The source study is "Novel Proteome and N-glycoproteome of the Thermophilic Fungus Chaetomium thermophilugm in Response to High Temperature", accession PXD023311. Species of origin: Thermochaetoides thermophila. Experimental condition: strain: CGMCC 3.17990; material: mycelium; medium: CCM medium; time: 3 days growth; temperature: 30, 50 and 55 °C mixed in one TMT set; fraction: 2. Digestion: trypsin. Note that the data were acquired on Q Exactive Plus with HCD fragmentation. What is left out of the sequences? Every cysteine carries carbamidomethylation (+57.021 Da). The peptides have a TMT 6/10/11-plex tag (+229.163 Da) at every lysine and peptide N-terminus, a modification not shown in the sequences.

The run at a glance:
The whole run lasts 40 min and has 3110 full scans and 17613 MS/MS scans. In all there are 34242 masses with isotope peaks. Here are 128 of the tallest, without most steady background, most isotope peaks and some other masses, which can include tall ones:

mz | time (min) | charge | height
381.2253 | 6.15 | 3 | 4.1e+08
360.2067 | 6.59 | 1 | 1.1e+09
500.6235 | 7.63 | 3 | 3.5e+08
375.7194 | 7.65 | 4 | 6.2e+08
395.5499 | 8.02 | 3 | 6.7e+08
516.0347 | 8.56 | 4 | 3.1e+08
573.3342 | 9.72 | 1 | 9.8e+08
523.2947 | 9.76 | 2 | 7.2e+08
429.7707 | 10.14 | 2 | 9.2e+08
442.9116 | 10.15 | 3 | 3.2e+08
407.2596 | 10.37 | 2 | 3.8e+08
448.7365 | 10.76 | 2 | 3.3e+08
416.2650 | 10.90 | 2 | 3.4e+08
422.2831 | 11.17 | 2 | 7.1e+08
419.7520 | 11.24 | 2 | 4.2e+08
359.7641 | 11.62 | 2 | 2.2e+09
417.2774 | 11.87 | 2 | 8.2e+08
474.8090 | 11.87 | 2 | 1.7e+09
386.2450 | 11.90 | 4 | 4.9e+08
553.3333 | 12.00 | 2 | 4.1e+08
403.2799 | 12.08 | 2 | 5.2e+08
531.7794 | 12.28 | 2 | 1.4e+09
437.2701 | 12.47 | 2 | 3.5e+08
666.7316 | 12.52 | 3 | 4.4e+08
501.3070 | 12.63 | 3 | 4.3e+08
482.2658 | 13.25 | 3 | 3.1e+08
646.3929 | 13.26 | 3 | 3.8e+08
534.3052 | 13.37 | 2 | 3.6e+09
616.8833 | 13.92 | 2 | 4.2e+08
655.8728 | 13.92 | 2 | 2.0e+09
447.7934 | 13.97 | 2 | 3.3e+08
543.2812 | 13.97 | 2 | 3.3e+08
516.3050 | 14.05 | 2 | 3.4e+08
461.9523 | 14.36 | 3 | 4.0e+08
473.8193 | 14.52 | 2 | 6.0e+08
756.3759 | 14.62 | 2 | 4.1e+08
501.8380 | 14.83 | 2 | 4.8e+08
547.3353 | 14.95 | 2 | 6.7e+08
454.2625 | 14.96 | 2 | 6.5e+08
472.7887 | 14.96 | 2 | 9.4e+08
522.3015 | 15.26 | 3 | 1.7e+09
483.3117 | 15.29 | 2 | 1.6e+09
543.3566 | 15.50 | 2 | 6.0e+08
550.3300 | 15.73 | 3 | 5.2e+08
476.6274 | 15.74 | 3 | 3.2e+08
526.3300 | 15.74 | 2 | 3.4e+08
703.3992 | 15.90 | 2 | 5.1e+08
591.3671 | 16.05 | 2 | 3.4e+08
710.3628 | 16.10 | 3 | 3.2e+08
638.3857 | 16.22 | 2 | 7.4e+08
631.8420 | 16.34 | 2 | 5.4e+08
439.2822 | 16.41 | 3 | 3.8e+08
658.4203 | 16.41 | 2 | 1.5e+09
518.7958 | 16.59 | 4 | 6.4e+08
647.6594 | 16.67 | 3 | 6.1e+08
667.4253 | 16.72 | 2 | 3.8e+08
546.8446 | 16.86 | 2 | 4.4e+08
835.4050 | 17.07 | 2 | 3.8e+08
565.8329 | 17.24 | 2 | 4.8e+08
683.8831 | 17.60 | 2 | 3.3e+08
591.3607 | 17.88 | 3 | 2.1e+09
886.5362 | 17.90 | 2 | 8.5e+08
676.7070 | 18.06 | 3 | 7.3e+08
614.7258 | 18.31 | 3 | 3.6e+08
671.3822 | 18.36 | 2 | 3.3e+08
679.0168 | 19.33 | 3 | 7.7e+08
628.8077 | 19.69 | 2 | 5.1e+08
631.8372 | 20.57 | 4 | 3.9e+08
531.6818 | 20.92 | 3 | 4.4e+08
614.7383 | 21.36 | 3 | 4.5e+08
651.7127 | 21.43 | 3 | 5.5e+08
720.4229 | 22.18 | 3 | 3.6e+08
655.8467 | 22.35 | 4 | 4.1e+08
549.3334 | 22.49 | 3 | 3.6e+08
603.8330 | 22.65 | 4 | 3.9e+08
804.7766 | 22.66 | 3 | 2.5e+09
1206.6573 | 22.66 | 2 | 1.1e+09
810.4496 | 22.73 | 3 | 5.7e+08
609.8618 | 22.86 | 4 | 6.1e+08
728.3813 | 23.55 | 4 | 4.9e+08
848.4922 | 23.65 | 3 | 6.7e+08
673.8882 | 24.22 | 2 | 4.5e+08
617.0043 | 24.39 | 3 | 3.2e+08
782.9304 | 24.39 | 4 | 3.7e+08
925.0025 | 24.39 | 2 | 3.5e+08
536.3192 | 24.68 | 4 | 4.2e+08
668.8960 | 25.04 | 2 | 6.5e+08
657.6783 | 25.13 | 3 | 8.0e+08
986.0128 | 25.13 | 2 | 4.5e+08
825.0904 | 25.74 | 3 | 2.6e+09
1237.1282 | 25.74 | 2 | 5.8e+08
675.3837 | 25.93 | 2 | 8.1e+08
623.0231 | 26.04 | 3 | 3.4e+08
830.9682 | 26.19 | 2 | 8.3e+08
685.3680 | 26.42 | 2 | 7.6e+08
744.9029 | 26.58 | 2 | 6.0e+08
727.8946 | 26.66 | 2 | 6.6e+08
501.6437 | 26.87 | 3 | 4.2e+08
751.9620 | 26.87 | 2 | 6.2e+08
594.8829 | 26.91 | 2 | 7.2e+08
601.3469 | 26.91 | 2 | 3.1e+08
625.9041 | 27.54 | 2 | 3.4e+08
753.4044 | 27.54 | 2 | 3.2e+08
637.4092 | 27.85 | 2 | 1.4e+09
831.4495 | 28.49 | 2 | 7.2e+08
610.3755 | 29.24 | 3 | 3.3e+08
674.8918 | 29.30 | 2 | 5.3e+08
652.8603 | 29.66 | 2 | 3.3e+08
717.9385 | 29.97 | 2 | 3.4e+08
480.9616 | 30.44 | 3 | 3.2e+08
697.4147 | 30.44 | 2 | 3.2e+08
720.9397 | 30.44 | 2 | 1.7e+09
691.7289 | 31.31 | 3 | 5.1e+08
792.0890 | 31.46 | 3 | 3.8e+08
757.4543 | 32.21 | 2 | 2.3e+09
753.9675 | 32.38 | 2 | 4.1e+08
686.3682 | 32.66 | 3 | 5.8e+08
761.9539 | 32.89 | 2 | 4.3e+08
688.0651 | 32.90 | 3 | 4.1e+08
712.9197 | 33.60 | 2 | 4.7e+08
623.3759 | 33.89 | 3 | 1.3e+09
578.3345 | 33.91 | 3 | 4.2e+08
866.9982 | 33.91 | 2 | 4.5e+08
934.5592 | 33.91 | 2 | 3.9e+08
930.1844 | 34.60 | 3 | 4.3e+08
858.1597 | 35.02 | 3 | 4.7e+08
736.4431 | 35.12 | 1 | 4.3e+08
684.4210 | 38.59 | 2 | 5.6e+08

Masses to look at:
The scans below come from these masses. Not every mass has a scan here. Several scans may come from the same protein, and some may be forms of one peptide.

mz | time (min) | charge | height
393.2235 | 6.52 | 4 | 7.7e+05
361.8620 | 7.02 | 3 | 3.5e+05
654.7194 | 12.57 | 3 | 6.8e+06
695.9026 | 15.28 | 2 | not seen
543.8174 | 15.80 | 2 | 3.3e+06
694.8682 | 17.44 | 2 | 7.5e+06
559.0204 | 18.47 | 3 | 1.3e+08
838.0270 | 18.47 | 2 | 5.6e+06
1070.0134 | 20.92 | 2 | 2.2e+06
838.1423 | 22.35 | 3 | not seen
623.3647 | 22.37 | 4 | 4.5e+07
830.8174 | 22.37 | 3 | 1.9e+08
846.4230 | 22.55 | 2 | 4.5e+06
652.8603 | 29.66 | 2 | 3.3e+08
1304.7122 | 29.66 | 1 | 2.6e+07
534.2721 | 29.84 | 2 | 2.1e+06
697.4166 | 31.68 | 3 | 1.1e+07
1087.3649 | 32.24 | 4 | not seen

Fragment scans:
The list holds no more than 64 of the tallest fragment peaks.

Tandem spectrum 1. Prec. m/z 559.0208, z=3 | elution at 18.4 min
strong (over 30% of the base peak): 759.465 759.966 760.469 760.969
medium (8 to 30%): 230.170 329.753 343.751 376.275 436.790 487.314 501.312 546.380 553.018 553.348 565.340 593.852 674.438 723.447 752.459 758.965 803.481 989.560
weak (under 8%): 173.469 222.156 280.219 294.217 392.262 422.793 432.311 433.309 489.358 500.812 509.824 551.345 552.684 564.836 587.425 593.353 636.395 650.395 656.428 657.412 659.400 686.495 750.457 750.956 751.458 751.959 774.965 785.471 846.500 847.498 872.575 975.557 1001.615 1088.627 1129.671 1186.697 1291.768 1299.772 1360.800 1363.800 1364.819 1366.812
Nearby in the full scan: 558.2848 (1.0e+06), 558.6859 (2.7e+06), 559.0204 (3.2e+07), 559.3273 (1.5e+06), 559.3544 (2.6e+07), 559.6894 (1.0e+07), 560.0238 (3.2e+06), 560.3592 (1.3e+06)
Fragment ions: whole tag at 230.170; b1++ at 294.217; b2++ at 343.751; y1 at 376.275; b3++ at 436.790; y2 at 489.358; b4++ at 501.312; y3 at 546.380; precursor-H2O+++ at 553.018; precursor-NH3+++ at 553.348; b5++ at 565.340; b1 at 587.425; b6++ at 593.852; b7++ at 650.395; y4-H2O at 656.428; y4-NH3 at 657.412; y4 at 674.438; b2 at 686.495; y5-H2O at 785.471; y5 at 803.481; b3 at 872.575; y6 at 989.560; b4 at 1001.615; y7 at 1088.627; b5 at 1129.671; b6 at 1186.697; b7 at 1299.772
Possible peptides:
- KVWEQGIK, 0.99
Protein: Putative 60S ribosomal protein (CTHT_0059140, G0SD68, Chaetomium thermophilum)

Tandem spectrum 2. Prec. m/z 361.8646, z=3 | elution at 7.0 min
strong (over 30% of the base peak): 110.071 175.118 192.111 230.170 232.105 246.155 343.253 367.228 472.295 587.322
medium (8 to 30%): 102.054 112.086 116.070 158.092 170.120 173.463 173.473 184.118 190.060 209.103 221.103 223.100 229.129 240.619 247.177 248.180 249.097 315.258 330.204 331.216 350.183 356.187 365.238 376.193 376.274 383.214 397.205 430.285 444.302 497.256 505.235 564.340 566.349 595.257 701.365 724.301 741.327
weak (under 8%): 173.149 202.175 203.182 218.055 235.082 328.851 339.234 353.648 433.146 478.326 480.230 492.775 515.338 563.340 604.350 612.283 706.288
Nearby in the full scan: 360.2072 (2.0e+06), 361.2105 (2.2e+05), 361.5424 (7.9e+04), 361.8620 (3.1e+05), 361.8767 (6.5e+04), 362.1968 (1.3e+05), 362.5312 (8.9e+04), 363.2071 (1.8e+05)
Fragment ions: imm E at 102.054; imm H at 110.071; imm R-NH3 at 112.086; y1-NH3 at 158.092; y1 at 175.118; y3++ at 192.111; internal-HA at 209.103; y2-NH3 at 229.129; whole tag at 230.170; y4-NH3++ at 240.619; y2 at 246.155; a1 at 315.258; b1 at 343.253; precursor-NH3+++ at 356.187; y3 at 383.214; a2 at 444.302; b2 at 472.295; y4-NH3 at 480.230; y4 at 497.256; b3 at 587.322; y5-NH3 at 595.257; y5 at 612.283; b4 at 701.365; y6-NH3 at 724.301; y6 at 741.327
Possible peptides:
- LEDNHAR, 0.90
Protein: Uncharacterized protein (CTHT_0053710, G0SBI6, Chaetomium thermophilum)

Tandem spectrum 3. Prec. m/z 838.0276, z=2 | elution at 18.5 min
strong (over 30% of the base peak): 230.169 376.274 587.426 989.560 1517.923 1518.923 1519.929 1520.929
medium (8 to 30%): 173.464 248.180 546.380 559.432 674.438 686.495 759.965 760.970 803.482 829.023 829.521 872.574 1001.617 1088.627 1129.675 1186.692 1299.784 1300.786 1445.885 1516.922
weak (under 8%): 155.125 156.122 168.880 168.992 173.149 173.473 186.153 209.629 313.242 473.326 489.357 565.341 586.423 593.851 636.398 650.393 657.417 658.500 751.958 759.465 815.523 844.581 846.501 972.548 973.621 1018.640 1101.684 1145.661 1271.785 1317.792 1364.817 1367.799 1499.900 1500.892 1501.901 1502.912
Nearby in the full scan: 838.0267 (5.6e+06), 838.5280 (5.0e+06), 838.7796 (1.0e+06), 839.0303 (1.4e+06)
The same neutral mass as scan 1, in a different charge state and at about the same time. Shared peaks include that scan's b7++, y1, y2, y3, y4, y5, y6 and y7.
Fragment ions: whole tag at 230.169; y1 at 376.274; y2 at 489.357; y3 at 546.380; a1 at 559.432; b5++ at 565.341; b1 at 587.426; b6++ at 593.851; b7++ at 650.393; y4-NH3 at 657.417; a2 at 658.500; y4 at 674.438; b2 at 686.495; y5 at 803.482; precursor-H2O++ at 829.023; precursor-NH3++ at 829.521; a3 at 844.581; b3 at 872.574; a4 at 973.621; y6 at 989.560; b4 at 1001.617; y7 at 1088.627; a5 at 1101.684; b5 at 1129.675; b6 at 1186.692; a7 at 1271.785; b7 at 1299.784; b7 isotope at 1300.786
Possible peptides:
- KVWEQGIK, 0.99
Protein: Putative 60S ribosomal protein (CTHT_0059140, G0SD68, Chaetomium thermophilum)

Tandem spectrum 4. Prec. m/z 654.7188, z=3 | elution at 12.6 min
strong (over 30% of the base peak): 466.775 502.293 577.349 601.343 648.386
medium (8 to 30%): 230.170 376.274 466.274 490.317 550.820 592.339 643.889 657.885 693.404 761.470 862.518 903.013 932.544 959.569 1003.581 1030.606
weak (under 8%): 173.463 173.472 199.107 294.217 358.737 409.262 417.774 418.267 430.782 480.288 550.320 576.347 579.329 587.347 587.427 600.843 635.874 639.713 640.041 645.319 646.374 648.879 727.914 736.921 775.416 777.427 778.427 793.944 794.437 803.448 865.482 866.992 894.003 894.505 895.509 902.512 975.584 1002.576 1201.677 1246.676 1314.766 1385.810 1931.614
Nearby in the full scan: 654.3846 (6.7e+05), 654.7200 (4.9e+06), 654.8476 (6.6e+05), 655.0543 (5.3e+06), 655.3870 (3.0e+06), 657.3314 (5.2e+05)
Fragment ions: internal-PT at 199.107; whole tag at 230.170; b1++ at 294.217; b2++ at 358.737; y1 at 376.274; b3++ at 409.262; b4++ at 466.775; y7++ at 480.288; y2 at 490.317; b5++ at 502.293; b6++ at 550.820; y3 at 577.349; b1 at 587.427; b7-H2O++ at 592.339; b7++ at 601.343; y4 at 648.386; b8-H2O++ at 648.879; b8++ at 657.885; b9++ at 693.404; b10-H2O++ at 727.914; b10++ at 736.921; y5 at 761.470; b11++ at 793.944; y6 at 862.518; b4 at 932.544; y7 at 959.569; a5 at 975.584; b5 at 1003.581; y8 at 1030.606; b7 at 1201.677; y10 at 1246.676; b8 at 1314.766; b9 at 1385.810
Possible peptides:
- KETDAPTIASNK, 0.99
Protein: Crh-like protein (CTHT_0040700, G0SA20, Chaetomium thermophilum)

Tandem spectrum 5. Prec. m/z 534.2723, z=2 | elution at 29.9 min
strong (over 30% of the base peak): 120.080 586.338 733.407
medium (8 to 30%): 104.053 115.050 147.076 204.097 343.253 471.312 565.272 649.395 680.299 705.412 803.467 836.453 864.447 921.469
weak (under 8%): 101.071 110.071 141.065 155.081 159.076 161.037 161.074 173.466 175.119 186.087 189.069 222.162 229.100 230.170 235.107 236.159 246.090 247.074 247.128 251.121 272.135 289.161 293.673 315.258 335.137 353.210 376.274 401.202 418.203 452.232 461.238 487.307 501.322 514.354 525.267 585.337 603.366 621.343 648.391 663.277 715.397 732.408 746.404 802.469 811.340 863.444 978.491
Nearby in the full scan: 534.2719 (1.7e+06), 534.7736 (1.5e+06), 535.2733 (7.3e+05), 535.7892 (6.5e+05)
Fragment ions: imm Q at 101.071; imm M at 104.053; internal-GG at 115.050; imm F at 120.080; y2 at 147.076; internal-MG-CO at 161.074; y3-H2O at 186.087; internal-MG at 189.069; y3 at 204.097; whole tag at 230.170; internal-MGG at 246.090; a1 at 315.258; y4 at 335.137; b1 at 343.253; b2 at 471.312; precursor-H2O++ at 525.267; b3 at 586.338; a4 at 705.412; b4-H2O at 715.397; b4 at 733.407; a5 at 836.453; b5 at 864.447; b6 at 921.469; b7 at 978.491
Possible peptides:
- IQDFMGGA, 0.99
Protein: Crh-like protein (CTHT_0040700, G0SA20, Chaetomium thermophilum)

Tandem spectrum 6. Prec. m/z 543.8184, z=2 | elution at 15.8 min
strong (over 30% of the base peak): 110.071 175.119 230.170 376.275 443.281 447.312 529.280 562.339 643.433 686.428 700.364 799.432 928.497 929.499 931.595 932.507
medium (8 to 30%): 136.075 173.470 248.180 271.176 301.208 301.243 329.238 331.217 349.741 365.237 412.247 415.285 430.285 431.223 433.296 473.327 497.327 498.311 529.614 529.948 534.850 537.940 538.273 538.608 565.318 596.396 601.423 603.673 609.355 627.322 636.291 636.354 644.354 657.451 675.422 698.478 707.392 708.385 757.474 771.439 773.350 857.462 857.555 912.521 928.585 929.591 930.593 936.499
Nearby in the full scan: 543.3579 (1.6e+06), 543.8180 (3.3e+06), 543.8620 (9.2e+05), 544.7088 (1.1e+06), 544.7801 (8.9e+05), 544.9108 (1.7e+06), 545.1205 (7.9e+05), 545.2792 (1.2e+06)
Fragment ions: y1 at 175.119; whole tag at 230.170; y2-NH3 at 271.176; a3 at 415.285; b3 at 443.281; y5-NH3 at 627.322; y5 at 644.354; b5 at 700.364; a6 at 771.439; b6 at 799.432; b7 at 912.521
Possible peptides:
- GGVPCVIR, 0.90
Protein: Mitochondrial NADH kinase-like protein (CTHT_0068550, G0SH36, Chaetomium thermophilum)

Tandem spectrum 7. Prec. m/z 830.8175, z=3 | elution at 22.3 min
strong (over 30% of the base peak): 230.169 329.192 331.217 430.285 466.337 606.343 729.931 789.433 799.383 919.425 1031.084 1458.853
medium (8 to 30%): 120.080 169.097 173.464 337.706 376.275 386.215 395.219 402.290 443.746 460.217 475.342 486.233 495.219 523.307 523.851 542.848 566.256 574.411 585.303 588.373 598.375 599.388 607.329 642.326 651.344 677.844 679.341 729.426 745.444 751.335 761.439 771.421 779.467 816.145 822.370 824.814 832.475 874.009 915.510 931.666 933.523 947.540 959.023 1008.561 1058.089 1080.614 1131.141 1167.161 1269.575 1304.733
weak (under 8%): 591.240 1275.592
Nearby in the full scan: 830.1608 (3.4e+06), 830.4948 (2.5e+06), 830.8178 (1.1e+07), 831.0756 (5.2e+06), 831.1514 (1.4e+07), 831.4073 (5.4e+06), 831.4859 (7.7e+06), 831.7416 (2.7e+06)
Fragment ions: imm F at 120.080; internal-PA at 169.097; whole tag at 230.169; b1 at 331.217; y1 at 376.275; a2 at 402.290; b2 at 430.285; y4++ at 466.337; y2 at 475.342; y5++ at 523.851; y3 at 574.411; y6++ at 588.373; b4 at 598.375; y9++ at 729.931; b5 at 745.444; y10++ at 779.467; precursor-H2O+++ at 824.814; b6 at 832.475; b7-H2O at 915.510; y4 at 931.666; b7 at 933.523; b14++ at 959.023; b15++ at 1008.561; y15++ at 1031.084; b16++ at 1058.089; y16++ at 1080.614; y9 at 1458.853
Possible peptides:
- TVPAFSTVPGEEDKVVK, 0.99
Protein: Dihydrolipoamide acetyltransferase component of pyruvate dehydrogenase complex (CTHT_0009610, G0S0D3, Chaetomium thermophilum)

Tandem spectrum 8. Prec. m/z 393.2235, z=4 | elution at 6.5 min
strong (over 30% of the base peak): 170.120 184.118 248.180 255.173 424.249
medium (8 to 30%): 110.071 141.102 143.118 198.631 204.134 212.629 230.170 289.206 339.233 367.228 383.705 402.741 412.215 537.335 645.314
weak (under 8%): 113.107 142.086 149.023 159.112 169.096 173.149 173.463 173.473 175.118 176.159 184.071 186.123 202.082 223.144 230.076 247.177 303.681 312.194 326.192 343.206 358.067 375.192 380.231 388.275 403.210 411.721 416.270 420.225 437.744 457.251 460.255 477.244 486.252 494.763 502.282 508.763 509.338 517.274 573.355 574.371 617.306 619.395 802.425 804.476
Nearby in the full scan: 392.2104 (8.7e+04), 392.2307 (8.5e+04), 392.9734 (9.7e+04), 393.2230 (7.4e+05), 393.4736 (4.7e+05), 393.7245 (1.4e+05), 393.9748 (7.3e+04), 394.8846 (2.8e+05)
Fragment ions: no assignments
Possible peptides: unidentified

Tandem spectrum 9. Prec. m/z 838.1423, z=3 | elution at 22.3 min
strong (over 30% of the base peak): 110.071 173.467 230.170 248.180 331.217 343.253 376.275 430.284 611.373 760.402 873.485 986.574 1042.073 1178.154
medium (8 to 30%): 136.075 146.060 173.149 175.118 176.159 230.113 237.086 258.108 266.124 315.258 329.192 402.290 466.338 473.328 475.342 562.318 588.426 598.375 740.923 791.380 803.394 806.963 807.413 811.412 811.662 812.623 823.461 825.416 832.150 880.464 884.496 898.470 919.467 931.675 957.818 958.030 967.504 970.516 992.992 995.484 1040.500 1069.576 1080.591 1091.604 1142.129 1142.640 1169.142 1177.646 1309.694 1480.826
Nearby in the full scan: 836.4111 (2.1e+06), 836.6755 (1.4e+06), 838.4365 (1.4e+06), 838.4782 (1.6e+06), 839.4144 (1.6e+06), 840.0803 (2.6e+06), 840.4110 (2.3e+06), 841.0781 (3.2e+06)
Against scan 7, this peptide measures about 21.97 Da heavier. The peaks in common include scan 7's b1, b2, b4, y1, y2, y4 and y4++. Moved by the same mass, divided by the ion's charge: scan 7's y9 to 1480.826, y9++ to 740.923, y15++ to 1042.073, y16++ to 1091.604.
Fragment ions: whole tag at 230.170; b1 at 331.217; y1 at 376.275; a2 at 402.290; b2 at 430.284; y4++ at 466.338; y2 at 475.342; b4 at 598.375; y9++ at 740.923; y12++ at 884.496; y4 at 931.675; y13++ at 958.030; y15++ at 1042.073; y16++ at 1091.604; y9 at 1480.826
Possible peptides:
- TVPAFSTVPGEEDKVVK plus a sodium ion in place of a proton (+21.982 Da), site not determined, 0.90
Protein: Dihydrolipoamide acetyltransferase component of pyruvate dehydrogenase complex (CTHT_0009610, G0S0D3, Chaetomium thermophilum)

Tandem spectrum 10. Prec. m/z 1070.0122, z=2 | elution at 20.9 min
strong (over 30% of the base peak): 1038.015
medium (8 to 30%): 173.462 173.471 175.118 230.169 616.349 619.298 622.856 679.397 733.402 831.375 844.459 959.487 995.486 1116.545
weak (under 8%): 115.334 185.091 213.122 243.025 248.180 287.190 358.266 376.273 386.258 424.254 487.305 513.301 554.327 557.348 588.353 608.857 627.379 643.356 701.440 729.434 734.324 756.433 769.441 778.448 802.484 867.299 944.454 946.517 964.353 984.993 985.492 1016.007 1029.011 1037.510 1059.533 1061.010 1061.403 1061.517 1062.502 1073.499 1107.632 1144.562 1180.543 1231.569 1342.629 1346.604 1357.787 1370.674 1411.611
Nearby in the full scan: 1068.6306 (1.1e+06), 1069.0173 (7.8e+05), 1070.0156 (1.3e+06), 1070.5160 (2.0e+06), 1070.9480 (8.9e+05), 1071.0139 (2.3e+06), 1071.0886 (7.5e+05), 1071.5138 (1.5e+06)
Fragment ions: y1 at 175.118; whole tag at 230.169; b1 at 287.190; a2 at 358.266; b2 at 386.258; b3 at 487.305; a4 at 588.353; b4 at 616.349; a5 at 701.440; b5 at 729.434; y6 at 733.402; b6 at 844.459; b7 at 959.487; precursor-CH4SO++ at 1038.015; precursor-H2O++ at 1061.010; precursor-H2O++ isotope at 1061.517; y10-CH4SO at 1116.545; b9 at 1144.562; y10 at 1180.543; y11-CH4SO at 1231.569; b11-CH4SO at 1342.629; y12-CH4SO at 1346.604
Possible peptides:
- GVTELDDGQM[+15.9949]DTCIAIR, 0.99
Protein: Anthranilate synthase component I-like protein (CTHT_0045450, G0S9D5, Chaetomium thermophilum)

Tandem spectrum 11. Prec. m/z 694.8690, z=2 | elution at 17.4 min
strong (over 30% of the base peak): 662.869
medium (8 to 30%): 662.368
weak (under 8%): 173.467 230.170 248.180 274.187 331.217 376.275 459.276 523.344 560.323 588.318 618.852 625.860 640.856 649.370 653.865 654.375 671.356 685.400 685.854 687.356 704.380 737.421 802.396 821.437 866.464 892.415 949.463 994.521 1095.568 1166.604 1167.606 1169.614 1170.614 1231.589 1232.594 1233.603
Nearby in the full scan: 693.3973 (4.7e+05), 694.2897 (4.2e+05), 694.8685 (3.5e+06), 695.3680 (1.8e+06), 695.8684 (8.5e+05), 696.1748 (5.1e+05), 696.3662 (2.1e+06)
Fragment ions: whole tag at 230.170; b1 at 331.217; y1 at 376.275; b2 at 459.276; y2 at 523.344; a3 at 560.323; b3 at 588.318; precursor-CH4SO++ at 662.869; b4-CH4SO at 671.356; y4-CH4SO at 737.421; b5-CH4SO at 802.396; y5-CH4SO at 866.464; b6-CH4SO at 949.463; y6-CH4SO at 994.521
Possible peptides:
- TQEM[+15.9949]MFK, 0.80
- TQEMM[+15.9949]FK, 0.10
Localization is not certain.
Protein: Dihydrolipoamide acetyltransferase component of pyruvate dehydrogenase complex (CTHT_0009610, G0S0D3, Chaetomium thermophilum)

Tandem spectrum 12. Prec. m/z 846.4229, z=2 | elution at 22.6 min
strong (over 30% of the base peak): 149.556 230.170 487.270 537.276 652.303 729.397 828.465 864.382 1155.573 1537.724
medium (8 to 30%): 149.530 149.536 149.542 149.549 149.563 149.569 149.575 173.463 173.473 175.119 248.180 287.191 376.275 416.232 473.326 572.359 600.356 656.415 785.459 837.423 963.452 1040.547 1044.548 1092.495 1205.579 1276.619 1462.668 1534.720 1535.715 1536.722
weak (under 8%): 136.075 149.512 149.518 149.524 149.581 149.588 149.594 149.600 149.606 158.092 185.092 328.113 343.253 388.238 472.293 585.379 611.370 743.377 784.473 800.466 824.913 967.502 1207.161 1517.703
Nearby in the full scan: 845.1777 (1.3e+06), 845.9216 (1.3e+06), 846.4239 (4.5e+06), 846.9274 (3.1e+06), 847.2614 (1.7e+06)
Fragment ions: y1-NH3 at 158.092; y1 at 175.119; whole tag at 230.170; b1 at 287.191; internal-PDD at 328.113; a2 at 388.238; b2 at 416.232; b3 at 487.270; y5 at 537.276; a4 at 572.359; b4 at 600.356; y6 at 652.303; b5 at 729.397; a6 at 800.466; b6 at 828.465; precursor-H2O++ at 837.423; y8 at 864.382; y9 at 963.452; b8 at 1040.547; y10 at 1092.495; b9 at 1155.573; y11 at 1205.579; y12 at 1276.619
Possible peptides:
- GEAIEVPDDFGTGR, 0.99
Protein: Uncharacterized protein (CTHT_0053710, G0SBI6, Chaetomium thermophilum)

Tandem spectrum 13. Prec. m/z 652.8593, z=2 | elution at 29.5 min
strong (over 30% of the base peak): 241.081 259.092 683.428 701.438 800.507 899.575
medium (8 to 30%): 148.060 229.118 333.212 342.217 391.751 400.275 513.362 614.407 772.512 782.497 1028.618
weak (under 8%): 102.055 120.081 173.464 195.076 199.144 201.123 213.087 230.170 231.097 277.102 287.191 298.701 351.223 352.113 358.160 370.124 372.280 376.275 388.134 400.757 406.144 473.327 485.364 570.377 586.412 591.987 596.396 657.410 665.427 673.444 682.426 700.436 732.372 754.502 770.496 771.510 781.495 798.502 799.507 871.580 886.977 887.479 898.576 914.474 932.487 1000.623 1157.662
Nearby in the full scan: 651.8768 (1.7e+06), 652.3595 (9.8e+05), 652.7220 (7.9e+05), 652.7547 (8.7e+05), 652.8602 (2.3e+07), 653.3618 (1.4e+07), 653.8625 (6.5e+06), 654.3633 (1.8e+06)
Fragment ions: imm E at 102.055; y1 at 148.060; internal-VV at 199.144; internal-VE-CO at 201.123; internal-VE at 229.118; whole tag at 230.170; y2-H2O at 259.092; y2 at 277.102; b1 at 287.191; internal-VEE at 358.160; a2 at 372.280; y3-H2O at 388.134; b2 at 400.275; y3 at 406.144; a3 at 485.364; b3 at 513.362; a4 at 586.412; b4-H2O at 596.396; b4 at 614.407; a5 at 673.444; b5-H2O at 683.428; b5 at 701.438; a6 at 772.512; b6-H2O at 782.497; b6 at 800.507; a7 at 871.580; b7 at 899.575; a8 at 1000.623; b8 at 1028.618; b9 at 1157.662
Possible peptides:
- GLLTSVVEEE, 0.99
Protein: Putative 60S ribosomal protein (CTHT_0059140, G0SD68, Chaetomium thermophilum)

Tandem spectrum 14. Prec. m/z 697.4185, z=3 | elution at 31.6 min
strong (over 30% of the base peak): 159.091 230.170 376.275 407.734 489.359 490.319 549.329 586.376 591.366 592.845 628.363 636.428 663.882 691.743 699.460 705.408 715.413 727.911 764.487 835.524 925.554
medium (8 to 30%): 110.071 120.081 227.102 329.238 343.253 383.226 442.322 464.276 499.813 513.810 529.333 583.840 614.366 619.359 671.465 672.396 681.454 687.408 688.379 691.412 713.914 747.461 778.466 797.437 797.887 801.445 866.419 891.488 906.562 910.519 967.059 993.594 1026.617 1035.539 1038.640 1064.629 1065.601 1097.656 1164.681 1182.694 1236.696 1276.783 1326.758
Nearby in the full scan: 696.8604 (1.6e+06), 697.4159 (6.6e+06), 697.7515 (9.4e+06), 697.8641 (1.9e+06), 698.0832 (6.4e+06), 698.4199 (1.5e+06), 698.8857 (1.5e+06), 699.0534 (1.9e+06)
Fragment ions: imm F at 120.081; whole tag at 230.170; y1 at 376.275; b5++ at 407.734; b6++ at 464.276; y2 at 489.359; b7++ at 513.810; b8++ at 549.329; b9-H2O++ at 583.840; b9++ at 592.845; b10-H2O++ at 619.359; b10++ at 628.363; y3 at 636.428; b11++ at 663.882; y11-H2O++ at 687.408; precursor-H2O+++ at 691.412; precursor-NH3+++ at 691.743; b12++ at 727.911; y4-NH3 at 747.461; y4 at 764.487; b5-NH3 at 797.437; b13++ at 801.445; y5 at 835.524; y6 at 906.562; b6-NH3 at 910.519; y7 at 993.594; b7 at 1026.617; y8 at 1064.629; b8 at 1097.656; y10 at 1276.783; b11 at 1326.758
Possible peptides:
- AIREDLVASAAQFLK, 0.99
Protein: Peroxisomal membrane protein PEX14 (CTHT_0043690, G0S8W7, Chaetomium thermophilum)

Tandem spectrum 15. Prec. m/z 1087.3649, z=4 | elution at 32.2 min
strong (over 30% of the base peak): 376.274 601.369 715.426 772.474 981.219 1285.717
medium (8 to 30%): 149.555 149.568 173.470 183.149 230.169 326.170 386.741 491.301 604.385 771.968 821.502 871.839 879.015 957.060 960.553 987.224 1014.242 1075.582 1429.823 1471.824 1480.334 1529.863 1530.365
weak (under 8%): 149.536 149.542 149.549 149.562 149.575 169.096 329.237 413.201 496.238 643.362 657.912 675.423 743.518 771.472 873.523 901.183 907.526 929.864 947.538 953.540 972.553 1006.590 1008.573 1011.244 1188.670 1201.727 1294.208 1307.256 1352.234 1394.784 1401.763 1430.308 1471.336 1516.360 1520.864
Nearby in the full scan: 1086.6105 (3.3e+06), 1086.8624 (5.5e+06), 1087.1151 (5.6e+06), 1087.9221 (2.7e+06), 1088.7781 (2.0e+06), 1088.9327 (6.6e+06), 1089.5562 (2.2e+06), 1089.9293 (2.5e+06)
Fragment ions: internal-PA at 169.096; whole tag at 230.169; internal-PID at 326.170; b1 at 329.237; y1 at 376.274; y5++ at 386.741; internal-PIDS at 413.201; y2 at 491.301; b7++ at 601.369; y3 at 604.385; y10++ at 643.362; b8++ at 657.912; y4 at 675.423; b9++ at 715.426; b3 at 743.518; b10++ at 771.968; y5 at 772.474; b11++ at 821.502; b18+++ at 871.839; y6 at 873.523; b12++ at 879.015; b13++ at 907.526; b20+++ at 929.864; b21+++ at 953.540; b14++ at 957.060; y7 at 960.553; b22+++ at 987.224; b15++ at 1006.590; y8 at 1075.582; y9 at 1188.670; b7 at 1201.727; y10 at 1285.717; y21++ at 1294.208; b18++ at 1307.256; b22-H2O++ at 1471.336; b22-NH3++ at 1471.824; b22++ at 1480.334; b23-H2O++ at 1520.864; b23++ at 1529.863; b23++ isotope at 1530.365
Possible peptides:
- VGKPFVDIDIVDGVVKEDSSATVPIDSTPALDK via the M+3 peak, 0.99
Protein: Dihydrolipoamide acetyltransferase component of pyruvate dehydrogenase complex (CTHT_0009610, G0S0D3, Chaetomium thermophilum)

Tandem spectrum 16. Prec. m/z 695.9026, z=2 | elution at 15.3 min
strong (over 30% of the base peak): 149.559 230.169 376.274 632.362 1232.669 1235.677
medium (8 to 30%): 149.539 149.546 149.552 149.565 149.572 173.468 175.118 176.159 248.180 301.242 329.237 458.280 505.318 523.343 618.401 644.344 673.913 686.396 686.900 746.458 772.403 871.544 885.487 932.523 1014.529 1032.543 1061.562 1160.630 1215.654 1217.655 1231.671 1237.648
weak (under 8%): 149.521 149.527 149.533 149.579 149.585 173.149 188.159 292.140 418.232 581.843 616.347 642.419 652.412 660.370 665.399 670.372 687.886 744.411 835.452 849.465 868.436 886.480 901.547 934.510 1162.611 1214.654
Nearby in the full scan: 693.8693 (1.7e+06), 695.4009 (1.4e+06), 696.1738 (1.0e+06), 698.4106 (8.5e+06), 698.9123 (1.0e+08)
Fragment ions: whole tag at 230.169; a1 at 301.242; b1 at 329.237; y1 at 376.274; b2 at 458.280; y2 at 505.318; a4 at 616.347; y3 at 618.401; b4 at 644.344; precursor-H2O++ at 686.396; precursor-H2O++ isotope at 686.900; a5 at 744.411; y4 at 746.458; b5 at 772.403; b6 at 885.487; y6 at 932.523; b7 at 1014.529; y7 at 1061.562
Possible peptides:
- VEGEQLEK via the M+1 peak, 0.99
Protein: Mitochondrial NADH kinase-like protein (CTHT_0068550, G0SH36, Chaetomium thermophilum)

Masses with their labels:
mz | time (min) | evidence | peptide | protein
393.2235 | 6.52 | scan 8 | unlabelled | -
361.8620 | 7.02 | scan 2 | LEDNHAR | Uncharacterized protein (G0SBI6)
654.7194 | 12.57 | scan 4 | KETDAPTIASNK | Crh-like protein (G0SA20)
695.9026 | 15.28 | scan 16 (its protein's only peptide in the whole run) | VEGEQLEK via the M+1 peak | Mitochondrial NADH kinase-like protein (G0SH36) (rests on one peptide)
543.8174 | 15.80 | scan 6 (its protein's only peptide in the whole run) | GGVPCVIR | Mitochondrial NADH kinase-like protein (G0SH36) (rests on one peptide)
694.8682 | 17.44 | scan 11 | TQEM[+15.9949]MFK (site uncertain) | Dihydrolipoamide acetyltransferase component of pyruvate dehydrogenase complex (G0S0D3)
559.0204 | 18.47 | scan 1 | KVWEQGIK | Putative 60S ribosomal protein (G0SD68)
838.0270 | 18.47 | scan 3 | KVWEQGIK | Putative 60S ribosomal protein (G0SD68)
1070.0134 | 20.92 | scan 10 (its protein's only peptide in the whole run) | GVTELDDGQM[+15.9949]DTCIAIR | Anthranilate synthase component I-like protein (G0S9D5) (rests on one peptide)
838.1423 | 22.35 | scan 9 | TVPAFSTVPGEEDKVVK and a sodium ion in place of a proton (+21.982 Da), position not fixed by the fragments | Dihydrolipoamide acetyltransferase component of pyruvate dehydrogenase complex (G0S0D3)
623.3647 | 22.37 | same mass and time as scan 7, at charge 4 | TVPAFSTVPGEEDKVVK | Dihydrolipoamide acetyltransferase component of pyruvate dehydrogenase complex (G0S0D3)
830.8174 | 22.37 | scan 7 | TVPAFSTVPGEEDKVVK | Dihydrolipoamide acetyltransferase component of pyruvate dehydrogenase complex (G0S0D3)
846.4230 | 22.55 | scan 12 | GEAIEVPDDFGTGR | Uncharacterized protein (G0SBI6)
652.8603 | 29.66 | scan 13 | GLLTSVVEEE | Putative 60S ribosomal protein (G0SD68)
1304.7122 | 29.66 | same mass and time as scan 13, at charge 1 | GLLTSVVEEE | Putative 60S ribosomal protein (G0SD68)
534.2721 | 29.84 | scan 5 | IQDFMGGA | Crh-like protein (G0SA20)
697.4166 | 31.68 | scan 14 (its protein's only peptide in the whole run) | AIREDLVASAAQFLK | Peroxisomal membrane protein PEX14 (G0S8W7) (rests on one peptide)
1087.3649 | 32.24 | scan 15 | VGKPFVDIDIVDGVVKEDSSATVPIDSTPALDK via the M+3 peak | Dihydrolipoamide acetyltransferase component of pyruvate dehydrogenase complex (G0S0D3)

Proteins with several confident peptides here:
- Scans 1, 3 and 13: 2 peptides of Putative 60S ribosomal protein (CTHT_0059140, G0SD68, Chaetomium thermophilum). These scans cover residues 66-73 and 111-120 of its 120 residues.
- Scans 2 and 12: 2 peptides of Uncharacterized protein (CTHT_0053710, G0SBI6, Chaetomium thermophilum). These scans cover residues 1465-1478 and 7640-7646 of its 8081 residues.
- Scans 4 and 5: 2 peptides of Crh-like protein (CTHT_0040700, G0SA20, Chaetomium thermophilum). These scans cover residues 80-91 and 246-253 of its 383 residues.
- Scans 6 and 16: 2 peptides of Mitochondrial NADH kinase-like protein (CTHT_0068550, G0SH36, Chaetomium thermophilum). These scans cover residues 350-357 and 364-371 of its 409 residues.
- Scans 7, 9, 11 and 15: 3 peptides of Dihydrolipoamide acetyltransferase component of pyruvate dehydrogenase complex (CTHT_0009610, G0S0D3, Chaetomium thermophilum). These scans cover residues 120-152, 274-280 and 454-470 of its 512 residues.